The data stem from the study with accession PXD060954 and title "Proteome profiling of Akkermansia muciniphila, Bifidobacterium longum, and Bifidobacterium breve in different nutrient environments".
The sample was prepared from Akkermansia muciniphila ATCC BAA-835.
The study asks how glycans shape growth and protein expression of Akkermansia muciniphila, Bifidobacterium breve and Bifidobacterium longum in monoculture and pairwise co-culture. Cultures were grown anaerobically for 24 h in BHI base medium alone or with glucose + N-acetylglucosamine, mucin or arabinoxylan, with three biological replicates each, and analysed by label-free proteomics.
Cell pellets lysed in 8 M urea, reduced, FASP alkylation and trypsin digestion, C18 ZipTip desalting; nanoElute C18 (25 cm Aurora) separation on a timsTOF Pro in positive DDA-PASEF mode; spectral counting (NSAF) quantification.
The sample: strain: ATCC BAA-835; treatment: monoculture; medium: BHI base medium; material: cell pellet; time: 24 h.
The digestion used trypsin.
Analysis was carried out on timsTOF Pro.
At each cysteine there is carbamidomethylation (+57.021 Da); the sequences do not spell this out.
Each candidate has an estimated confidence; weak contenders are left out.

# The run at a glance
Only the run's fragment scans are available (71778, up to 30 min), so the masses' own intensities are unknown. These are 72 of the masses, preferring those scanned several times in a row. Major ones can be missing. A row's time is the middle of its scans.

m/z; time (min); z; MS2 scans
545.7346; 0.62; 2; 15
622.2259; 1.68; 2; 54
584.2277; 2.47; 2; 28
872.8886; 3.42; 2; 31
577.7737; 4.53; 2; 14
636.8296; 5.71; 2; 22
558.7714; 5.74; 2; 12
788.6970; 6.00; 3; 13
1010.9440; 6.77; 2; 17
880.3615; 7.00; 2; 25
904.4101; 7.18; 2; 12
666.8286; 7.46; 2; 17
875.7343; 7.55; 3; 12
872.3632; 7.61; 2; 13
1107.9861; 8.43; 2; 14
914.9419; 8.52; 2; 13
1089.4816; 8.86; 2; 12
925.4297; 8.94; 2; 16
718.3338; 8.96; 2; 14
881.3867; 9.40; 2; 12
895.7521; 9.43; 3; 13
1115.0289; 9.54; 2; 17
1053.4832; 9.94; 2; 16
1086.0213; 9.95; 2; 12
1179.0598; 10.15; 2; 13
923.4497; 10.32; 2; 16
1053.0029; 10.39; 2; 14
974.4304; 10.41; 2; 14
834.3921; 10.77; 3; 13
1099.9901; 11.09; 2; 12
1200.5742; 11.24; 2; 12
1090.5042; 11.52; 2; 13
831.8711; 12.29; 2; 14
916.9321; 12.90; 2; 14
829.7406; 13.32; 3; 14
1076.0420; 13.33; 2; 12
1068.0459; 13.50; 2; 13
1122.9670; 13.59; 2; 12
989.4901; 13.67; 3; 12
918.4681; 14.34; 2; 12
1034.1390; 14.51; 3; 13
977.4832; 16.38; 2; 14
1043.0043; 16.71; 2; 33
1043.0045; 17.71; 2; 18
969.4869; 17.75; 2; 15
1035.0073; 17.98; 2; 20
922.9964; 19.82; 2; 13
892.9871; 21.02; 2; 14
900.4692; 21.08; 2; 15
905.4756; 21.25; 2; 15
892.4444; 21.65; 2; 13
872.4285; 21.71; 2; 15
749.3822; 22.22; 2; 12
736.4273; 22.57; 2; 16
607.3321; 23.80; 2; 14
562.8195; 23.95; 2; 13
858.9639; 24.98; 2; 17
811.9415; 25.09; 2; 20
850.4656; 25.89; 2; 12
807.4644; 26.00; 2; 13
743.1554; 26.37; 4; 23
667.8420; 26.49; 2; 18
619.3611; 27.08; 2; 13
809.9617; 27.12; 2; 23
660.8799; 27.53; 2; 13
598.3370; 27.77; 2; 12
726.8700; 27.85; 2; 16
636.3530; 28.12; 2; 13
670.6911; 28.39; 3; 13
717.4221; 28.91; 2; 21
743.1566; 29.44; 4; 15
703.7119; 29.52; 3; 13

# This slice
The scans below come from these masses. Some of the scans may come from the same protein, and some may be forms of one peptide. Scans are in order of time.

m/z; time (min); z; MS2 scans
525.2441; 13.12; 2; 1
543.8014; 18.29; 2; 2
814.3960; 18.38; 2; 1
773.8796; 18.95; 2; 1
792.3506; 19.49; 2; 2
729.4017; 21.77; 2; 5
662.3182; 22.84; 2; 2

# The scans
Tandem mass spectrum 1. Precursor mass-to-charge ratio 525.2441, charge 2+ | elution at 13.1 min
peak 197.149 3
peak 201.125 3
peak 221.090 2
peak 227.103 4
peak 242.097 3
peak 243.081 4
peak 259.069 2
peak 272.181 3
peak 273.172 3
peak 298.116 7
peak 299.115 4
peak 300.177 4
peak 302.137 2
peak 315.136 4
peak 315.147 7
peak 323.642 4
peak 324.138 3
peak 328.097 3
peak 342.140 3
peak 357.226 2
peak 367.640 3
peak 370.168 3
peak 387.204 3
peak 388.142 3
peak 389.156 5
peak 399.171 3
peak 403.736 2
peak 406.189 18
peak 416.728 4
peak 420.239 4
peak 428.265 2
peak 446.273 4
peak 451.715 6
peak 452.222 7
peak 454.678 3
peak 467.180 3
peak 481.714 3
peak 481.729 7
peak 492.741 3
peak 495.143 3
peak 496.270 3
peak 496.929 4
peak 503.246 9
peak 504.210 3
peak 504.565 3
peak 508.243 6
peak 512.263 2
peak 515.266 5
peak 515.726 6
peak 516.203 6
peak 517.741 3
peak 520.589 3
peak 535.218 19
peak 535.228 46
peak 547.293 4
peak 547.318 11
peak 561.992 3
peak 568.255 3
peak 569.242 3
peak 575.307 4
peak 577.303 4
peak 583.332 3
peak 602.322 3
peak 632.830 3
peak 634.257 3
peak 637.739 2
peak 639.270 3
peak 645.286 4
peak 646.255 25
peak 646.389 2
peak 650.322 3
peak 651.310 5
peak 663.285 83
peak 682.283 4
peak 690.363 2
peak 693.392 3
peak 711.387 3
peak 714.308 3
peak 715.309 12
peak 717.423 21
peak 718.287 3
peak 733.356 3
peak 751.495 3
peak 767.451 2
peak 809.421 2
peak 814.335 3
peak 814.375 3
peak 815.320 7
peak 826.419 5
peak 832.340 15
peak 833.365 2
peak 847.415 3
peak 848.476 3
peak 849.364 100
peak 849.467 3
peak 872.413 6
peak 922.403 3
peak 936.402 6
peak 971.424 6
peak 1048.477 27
Call: SLWQECAR
Assignment confidence: 99%
Peaks accounted for: 406.189 -> y3; 535.228 -> y4; 663.285 -> y5; 849.364 -> y6; 481.729 -> y7 2+; 201.125 -> b2; 387.204 -> b3; 515.266 -> b4; 389.156 -> y3-NH3; 645.286 -> y5-H2O; 646.255 -> y5-NH3; 832.340 -> y6-NH3; 315.147 -> WQ internal

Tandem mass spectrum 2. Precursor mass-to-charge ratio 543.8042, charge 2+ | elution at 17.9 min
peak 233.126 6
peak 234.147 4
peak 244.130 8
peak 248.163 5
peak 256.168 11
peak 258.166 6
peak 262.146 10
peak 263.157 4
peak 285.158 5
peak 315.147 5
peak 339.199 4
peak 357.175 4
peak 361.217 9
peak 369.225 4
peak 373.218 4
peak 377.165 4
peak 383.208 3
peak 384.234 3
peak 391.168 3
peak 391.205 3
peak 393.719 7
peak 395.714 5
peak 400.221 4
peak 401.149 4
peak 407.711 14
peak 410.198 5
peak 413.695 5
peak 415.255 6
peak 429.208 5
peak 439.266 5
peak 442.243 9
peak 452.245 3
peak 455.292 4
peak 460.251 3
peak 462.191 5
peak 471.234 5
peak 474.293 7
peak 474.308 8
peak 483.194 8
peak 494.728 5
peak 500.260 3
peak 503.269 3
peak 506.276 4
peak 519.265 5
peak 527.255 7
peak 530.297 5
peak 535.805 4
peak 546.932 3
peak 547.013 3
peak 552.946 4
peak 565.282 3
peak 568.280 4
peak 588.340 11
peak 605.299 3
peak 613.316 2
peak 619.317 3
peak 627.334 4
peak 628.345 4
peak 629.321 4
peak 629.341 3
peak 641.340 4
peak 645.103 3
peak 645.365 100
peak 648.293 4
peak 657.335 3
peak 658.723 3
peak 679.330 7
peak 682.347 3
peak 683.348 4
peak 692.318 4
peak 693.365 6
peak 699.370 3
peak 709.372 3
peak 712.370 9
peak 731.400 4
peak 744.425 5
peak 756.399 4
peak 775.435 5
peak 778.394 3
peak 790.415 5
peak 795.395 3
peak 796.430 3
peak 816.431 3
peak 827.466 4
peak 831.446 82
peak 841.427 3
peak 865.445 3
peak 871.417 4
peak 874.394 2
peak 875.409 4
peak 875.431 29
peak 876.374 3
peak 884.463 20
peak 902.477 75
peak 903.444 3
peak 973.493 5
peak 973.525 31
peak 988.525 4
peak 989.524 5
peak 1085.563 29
Call: LAAWGNLVSR
Assignment confidence: 99%
Peaks accounted for: 262.146 -> y2; 361.217 -> y3; 474.308 -> y4; 588.340 -> y5; 645.365 -> y6; 831.446 -> y7; 902.477 -> y8; 973.525 -> y9; 256.168 -> b3; 442.243 -> b4; 613.316 -> b6; 628.345 -> y6-NH3; 407.711 -> y7-NH3 2+; 884.463 -> y8-H2O; 709.372 -> b7-NH3; 315.147 -> AWG internal; 471.234 -> WGNL internal

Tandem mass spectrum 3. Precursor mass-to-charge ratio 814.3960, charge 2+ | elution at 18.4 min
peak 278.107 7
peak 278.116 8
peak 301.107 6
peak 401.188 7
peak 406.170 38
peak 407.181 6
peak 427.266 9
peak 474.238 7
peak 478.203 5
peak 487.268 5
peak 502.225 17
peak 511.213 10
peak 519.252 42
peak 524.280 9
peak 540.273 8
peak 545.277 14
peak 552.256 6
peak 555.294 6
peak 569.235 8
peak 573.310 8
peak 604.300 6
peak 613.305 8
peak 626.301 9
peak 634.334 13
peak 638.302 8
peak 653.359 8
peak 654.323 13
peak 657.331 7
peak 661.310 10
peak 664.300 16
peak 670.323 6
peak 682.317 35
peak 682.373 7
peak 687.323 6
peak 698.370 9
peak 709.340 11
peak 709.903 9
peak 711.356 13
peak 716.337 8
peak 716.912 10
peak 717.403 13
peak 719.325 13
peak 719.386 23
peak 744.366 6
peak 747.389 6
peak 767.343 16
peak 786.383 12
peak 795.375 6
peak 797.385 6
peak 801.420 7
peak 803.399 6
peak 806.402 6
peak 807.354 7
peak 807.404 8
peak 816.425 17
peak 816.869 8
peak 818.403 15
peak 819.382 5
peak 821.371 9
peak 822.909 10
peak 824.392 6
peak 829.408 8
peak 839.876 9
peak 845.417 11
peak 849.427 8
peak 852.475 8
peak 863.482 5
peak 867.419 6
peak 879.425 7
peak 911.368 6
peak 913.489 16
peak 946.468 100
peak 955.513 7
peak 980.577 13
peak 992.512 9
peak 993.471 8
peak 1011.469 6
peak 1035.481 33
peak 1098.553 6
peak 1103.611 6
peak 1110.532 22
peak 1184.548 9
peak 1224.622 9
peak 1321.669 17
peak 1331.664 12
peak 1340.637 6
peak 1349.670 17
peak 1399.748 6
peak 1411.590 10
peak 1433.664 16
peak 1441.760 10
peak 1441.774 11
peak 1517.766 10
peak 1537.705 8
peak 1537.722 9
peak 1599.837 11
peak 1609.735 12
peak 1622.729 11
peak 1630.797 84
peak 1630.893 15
Call: YNQLYPEFGNLNR
Assignment confidence: 99%
Peaks accounted for: 573.310 -> y5; 849.427 -> y7; 946.468 -> y8; 278.116 -> b2; 406.170 -> b3; 519.252 -> b4; 682.317 -> b5; 502.225 -> b4-NH3; 664.300 -> b5-H2O; 654.323 -> a5

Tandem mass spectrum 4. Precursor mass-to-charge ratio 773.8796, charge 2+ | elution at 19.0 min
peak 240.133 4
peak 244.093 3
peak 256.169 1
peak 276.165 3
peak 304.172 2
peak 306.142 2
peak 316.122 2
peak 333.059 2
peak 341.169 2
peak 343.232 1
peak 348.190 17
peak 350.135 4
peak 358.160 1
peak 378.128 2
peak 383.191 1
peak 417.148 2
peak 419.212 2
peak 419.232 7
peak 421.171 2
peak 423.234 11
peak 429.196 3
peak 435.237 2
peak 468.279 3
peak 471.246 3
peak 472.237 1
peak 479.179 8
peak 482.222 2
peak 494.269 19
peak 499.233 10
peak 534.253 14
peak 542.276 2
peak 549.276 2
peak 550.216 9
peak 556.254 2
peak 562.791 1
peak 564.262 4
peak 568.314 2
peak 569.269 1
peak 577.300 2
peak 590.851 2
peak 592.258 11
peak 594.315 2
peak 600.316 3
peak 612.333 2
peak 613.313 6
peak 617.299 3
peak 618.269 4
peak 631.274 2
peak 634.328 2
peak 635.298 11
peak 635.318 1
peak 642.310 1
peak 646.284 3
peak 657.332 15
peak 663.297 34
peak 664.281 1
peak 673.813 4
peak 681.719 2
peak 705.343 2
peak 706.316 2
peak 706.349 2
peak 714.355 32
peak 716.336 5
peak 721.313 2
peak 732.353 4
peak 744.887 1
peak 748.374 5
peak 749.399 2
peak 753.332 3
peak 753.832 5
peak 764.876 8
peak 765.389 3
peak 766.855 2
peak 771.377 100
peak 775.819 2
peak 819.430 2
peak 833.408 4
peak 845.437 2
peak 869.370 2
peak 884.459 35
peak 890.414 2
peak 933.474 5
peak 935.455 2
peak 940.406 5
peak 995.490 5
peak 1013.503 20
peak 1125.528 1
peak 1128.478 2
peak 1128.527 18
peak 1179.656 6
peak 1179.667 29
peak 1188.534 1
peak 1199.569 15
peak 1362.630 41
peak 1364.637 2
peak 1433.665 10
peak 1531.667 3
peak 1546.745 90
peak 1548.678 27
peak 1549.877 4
Call: IAYADELGGYAFTR
Assignment confidence: 99%
Peaks accounted for: 276.165 -> y2; 423.234 -> y3; 494.269 -> y4; 657.332 -> y5; 714.355 -> y6; 771.377 -> y7; 884.459 -> y8; 1013.503 -> y9; 1128.527 -> y10; 1199.569 -> y11; 1362.630 -> y12; 1433.665 -> y13; 348.190 -> b3; 419.232 -> b4; 534.253 -> b5; 663.297 -> b6; 833.408 -> b8; 890.414 -> b9; 995.490 -> y9-H2O; 556.254 -> y10-NH3 2+; 635.298 -> a6; 764.876 -> precursor-H2O 2+; 1546.745 -> precursor; 306.142 -> AYA internal; 350.135 -> YAD internal; 358.160 -> DEL internal; 421.171 -> AYAD internal; 429.196 -> ADEL internal; 479.179 -> YADE internal

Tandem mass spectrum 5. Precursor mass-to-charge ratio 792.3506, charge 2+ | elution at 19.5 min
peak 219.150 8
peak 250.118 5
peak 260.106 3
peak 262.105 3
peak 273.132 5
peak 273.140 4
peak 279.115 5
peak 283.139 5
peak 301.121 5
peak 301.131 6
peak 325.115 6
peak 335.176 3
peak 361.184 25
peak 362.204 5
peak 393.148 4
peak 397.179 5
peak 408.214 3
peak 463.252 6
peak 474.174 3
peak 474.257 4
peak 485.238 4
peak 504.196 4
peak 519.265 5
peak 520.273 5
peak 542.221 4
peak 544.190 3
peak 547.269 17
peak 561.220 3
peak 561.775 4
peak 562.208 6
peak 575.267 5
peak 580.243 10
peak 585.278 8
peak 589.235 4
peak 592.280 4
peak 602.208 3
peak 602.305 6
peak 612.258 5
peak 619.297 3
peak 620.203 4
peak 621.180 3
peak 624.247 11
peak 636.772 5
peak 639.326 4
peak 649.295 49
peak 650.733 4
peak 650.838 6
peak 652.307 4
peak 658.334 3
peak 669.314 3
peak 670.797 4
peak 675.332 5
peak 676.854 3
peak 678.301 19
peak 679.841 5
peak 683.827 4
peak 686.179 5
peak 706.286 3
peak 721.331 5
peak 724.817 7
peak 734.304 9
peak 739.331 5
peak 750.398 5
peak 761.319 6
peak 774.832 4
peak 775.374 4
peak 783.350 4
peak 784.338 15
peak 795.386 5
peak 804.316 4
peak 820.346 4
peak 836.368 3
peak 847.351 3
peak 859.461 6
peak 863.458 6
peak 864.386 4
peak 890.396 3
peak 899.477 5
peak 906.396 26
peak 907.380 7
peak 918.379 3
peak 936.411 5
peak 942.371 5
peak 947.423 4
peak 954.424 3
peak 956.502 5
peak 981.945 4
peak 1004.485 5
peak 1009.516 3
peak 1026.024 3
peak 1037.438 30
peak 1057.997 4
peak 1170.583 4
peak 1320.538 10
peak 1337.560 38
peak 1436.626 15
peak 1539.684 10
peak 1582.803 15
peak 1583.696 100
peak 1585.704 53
Call: FVNWMDAAGEGAGMK
Assignment confidence: 99%
Peaks accounted for: 335.176 -> y3; 592.280 -> y6; 649.295 -> y7; 906.396 -> y10; 1037.438 -> y11; 612.258 -> y12 2+; 1337.560 -> y13; 1436.626 -> y14; 361.184 -> b3; 547.269 -> b4; 678.301 -> b5; 864.386 -> b7; 1320.538 -> y13-NH3; 847.351 -> b7-NH3; 918.379 -> b8-NH3; 219.150 -> a2; 783.350 -> precursor-H2O 2+; 1583.696 -> precursor; 260.106 -> AGM internal

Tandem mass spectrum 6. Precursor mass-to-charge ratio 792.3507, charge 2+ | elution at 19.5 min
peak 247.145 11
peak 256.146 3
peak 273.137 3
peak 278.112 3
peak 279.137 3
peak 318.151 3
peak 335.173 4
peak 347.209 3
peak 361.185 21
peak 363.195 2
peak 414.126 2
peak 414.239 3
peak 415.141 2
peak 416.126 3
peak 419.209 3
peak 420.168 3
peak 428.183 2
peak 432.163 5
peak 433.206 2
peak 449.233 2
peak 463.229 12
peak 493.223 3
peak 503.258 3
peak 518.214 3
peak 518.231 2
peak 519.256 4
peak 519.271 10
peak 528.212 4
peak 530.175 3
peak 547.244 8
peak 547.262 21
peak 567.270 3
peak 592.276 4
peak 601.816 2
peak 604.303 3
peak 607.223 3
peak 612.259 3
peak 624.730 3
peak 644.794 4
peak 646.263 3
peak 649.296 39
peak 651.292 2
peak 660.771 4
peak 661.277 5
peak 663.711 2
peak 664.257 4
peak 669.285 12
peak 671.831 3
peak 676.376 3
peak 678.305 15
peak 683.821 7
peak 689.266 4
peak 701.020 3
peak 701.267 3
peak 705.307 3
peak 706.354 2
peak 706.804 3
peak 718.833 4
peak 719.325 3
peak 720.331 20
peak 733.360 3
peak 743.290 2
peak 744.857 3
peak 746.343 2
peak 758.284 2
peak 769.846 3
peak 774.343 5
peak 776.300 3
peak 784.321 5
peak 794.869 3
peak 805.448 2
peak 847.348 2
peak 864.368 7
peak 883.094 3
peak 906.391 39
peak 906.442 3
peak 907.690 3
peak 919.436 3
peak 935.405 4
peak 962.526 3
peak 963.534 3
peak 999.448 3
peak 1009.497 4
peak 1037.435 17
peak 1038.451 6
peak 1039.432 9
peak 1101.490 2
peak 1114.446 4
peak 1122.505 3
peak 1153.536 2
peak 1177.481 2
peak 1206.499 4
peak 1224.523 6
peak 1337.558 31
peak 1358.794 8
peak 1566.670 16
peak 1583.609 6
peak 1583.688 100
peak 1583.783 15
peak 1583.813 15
The same precursor as scan 5 and at about the same time. The peaks in common include that scan's b7, y3, y6, y7, y10, y11, y12 2+ and y13.
Call: FVNWMDAAGEGAGMK
Assignment confidence: 99%
Peaks accounted for: 335.173 -> y3; 463.229 -> y5; 592.276 -> y6; 649.296 -> y7; 720.331 -> y8; 906.391 -> y10; 1037.435 -> y11; 612.259 -> y12 2+; 1337.558 -> y13; 669.285 -> y13 2+; 247.145 -> b2; 361.185 -> b3; 547.262 -> b4; 678.305 -> b5; 864.368 -> b7; 935.405 -> b8; 318.151 -> y3-NH3; 774.343 -> y9-NH3; 1206.499 -> y12-NH3; 660.771 -> y13-NH3 2+; 661.277 -> b5-NH3; 776.300 -> b6-NH3; 847.348 -> b7-NH3; 519.271 -> a4; 1583.688 -> precursor

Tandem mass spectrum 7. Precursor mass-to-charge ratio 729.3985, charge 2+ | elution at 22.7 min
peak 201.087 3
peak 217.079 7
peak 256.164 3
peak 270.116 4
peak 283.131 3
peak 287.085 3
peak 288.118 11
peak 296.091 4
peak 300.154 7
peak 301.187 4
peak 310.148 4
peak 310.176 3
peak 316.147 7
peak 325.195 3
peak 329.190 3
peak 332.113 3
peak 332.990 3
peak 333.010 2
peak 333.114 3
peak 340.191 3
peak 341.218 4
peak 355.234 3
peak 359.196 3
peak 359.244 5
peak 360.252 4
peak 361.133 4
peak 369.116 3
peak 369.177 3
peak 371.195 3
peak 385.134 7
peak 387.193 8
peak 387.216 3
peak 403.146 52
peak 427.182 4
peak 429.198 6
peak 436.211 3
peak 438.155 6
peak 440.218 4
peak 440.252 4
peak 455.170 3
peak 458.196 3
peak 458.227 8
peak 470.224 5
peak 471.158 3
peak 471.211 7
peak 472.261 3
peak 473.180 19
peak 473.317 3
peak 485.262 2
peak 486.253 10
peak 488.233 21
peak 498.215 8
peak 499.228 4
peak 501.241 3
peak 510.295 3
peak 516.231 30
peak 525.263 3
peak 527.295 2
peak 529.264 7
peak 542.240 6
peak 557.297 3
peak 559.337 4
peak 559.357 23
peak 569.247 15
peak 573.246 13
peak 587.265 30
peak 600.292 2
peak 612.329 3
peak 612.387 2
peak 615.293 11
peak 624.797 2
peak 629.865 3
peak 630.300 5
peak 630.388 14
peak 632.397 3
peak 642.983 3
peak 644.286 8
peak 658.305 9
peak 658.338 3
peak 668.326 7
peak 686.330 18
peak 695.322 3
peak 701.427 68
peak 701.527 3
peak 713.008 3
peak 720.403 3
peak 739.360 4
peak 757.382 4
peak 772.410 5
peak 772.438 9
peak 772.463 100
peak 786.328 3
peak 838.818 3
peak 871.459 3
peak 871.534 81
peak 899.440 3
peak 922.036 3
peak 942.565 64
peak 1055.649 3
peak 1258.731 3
Call: AESDIAVAAASILAR
Assignment confidence: 99%
Peaks accounted for: 359.244 -> y3; 559.357 -> y5; 630.388 -> y6; 701.427 -> y7; 772.463 -> y8; 871.534 -> y9; 942.565 -> y10; 1055.649 -> y11; 201.087 -> b2; 288.118 -> b3; 403.146 -> b4; 516.231 -> b5; 587.265 -> b6; 686.330 -> b7; 757.382 -> b8; 899.440 -> b10; 612.387 -> y6-H2O; 385.134 -> b4-H2O; 498.215 -> b5-H2O; 569.247 -> b6-H2O; 668.326 -> b7-H2O; 739.360 -> b8-H2O; 488.233 -> a5; 658.338 -> a7; 720.403 -> precursor-H2O 2+; 217.079 -> ES internal; 300.154 -> DIA internal; 316.147 -> SDI internal; 355.234 -> IAVA internal

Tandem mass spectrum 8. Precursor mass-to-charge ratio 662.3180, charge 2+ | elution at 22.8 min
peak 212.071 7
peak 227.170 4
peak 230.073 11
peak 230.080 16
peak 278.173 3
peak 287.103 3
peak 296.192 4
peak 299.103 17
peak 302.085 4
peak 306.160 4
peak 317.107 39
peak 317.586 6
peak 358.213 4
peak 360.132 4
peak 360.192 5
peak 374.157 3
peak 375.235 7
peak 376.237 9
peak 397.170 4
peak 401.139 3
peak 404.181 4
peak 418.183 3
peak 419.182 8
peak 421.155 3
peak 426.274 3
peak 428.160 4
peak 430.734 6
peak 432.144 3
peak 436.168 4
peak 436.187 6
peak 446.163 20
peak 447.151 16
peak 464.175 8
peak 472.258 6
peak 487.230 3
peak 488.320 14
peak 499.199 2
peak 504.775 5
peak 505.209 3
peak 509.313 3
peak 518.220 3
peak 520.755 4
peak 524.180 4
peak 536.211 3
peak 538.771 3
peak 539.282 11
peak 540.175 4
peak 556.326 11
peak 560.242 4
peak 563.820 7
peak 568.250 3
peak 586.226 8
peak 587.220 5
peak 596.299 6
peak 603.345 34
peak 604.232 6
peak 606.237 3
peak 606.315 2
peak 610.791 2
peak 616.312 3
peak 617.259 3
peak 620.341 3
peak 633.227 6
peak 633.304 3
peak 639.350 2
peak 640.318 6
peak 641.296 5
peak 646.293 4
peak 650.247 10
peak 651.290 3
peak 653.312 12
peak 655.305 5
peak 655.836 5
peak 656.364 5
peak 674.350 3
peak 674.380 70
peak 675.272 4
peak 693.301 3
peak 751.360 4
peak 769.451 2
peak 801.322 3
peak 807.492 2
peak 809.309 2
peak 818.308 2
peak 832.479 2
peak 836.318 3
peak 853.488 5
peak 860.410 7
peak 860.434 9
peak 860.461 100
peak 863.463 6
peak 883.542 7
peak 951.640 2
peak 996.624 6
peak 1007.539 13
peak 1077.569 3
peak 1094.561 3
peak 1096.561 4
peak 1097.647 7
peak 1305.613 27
Call: DNSFWADLVTR
Assignment confidence: 99%
Peaks accounted for: 375.235 -> y3; 488.320 -> y4; 603.345 -> y5; 674.380 -> y6; 860.461 -> y7; 430.734 -> y7 2+; 1007.539 -> y8; 1094.561 -> y9; 230.080 -> b2; 317.107 -> b3; 464.175 -> b4; 650.247 -> b5; 836.318 -> b7; 358.213 -> y3-NH3; 656.364 -> y6-H2O; 538.771 -> y9-H2O 2+; 596.299 -> y10-NH3 2+; 299.103 -> b3-H2O; 446.163 -> b4-H2O; 447.151 -> b4-NH3; 633.227 -> b5-NH3; 818.308 -> b7-H2O; 653.312 -> precursor-H2O 2+

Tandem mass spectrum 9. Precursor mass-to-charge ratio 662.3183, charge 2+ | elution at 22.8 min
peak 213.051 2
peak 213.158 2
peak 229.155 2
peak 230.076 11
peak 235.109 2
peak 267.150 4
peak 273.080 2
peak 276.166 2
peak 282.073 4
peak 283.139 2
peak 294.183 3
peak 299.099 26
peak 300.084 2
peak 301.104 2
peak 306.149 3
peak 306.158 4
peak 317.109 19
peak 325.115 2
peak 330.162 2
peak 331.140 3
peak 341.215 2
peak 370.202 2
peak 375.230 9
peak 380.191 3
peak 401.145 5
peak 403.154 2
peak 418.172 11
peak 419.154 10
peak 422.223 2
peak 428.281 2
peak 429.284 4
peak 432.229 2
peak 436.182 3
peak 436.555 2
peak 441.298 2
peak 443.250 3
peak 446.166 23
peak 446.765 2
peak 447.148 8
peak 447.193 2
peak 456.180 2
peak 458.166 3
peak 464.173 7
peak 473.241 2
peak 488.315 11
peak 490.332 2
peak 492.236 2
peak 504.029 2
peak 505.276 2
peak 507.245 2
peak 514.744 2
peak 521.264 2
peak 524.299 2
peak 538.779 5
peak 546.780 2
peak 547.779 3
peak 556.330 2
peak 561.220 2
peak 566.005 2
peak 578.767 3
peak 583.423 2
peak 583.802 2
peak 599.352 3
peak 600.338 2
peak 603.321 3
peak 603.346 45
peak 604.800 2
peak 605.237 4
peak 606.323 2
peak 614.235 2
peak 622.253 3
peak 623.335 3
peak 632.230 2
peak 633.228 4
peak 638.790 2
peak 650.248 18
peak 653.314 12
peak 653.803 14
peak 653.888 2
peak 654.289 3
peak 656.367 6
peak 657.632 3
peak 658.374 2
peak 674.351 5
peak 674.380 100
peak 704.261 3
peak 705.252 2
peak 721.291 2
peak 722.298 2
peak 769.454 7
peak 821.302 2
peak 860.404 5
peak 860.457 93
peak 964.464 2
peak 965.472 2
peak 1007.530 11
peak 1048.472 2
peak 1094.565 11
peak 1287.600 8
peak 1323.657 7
The same precursor as scan 8 and at about the same time. The peaks in common include scan 8's b5, y3, y4, y5, y6, y7, y8 and y9.
Call: DNSFWADLVTR
Assignment confidence: 99%
Peaks accounted for: 276.166 -> y2; 375.230 -> y3; 488.315 -> y4; 603.346 -> y5; 674.380 -> y6; 860.457 -> y7; 1007.530 -> y8; 1094.565 -> y9; 547.779 -> y9 2+; 604.800 -> y10 2+; 230.076 -> b2; 317.109 -> b3; 464.173 -> b4; 650.248 -> b5; 721.291 -> b6; 1048.472 -> b9; 656.367 -> y6-H2O; 422.223 -> y7-NH3 2+; 538.779 -> y9-H2O 2+; 213.051 -> b2-NH3; 299.099 -> b3-H2O; 300.084 -> b3-NH3; 446.166 -> b4-H2O; 447.148 -> b4-NH3; 633.228 -> b5-NH3; 704.261 -> b6-NH3; 436.182 -> a4; 653.314 -> precursor-H2O 2+; 653.803 -> precursor-NH3 2+; 213.158 -> LV internal; 235.109 -> SF internal
Probable co-eluting peptide: DITLLLGGNPALK/2 at m/z 662.89, with 330.162 -> b3; 428.281 -> y4; 443.250 -> b4; 556.330 -> b5; 599.352 -> y6; 769.454 -> y8

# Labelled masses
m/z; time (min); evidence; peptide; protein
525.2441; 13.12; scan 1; SLWQECAR; Uncharacterized protein (B2ULN4)
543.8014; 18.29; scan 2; LAAWGNLVSR; Uncharacterized protein (B2ULN4)
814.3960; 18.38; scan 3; YNQLYPEFGNLNR; Ribonuclease (B2UMR6)
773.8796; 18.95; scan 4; IAYADELGGYAFTR; Uncharacterized protein (B2ULN4)
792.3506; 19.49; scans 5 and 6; FVNWMDAAGEGAGMK; Ribonuclease (B2UMR6)
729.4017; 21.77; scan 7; AESDIAVAAASILAR; Ribonuclease (B2UMR6)
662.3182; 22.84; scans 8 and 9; DNSFWADLVTR; Uncharacterized protein (B2ULN4)

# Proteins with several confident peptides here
- Scans 1, 2, 4, 8 and 9: 4 peptides of Uncharacterized protein (Amuc_1601, B2ULN4). These scans cover residues 38-47, 62-75, 92-102 and 135-142 of its 157 residues.
- Scans 3, 5, 6 and 7: 3 peptides of Ribonuclease (Amuc_0280, B2UMR6). These scans cover residues 157-169, 222-236 and 239-253 of its 294 residues.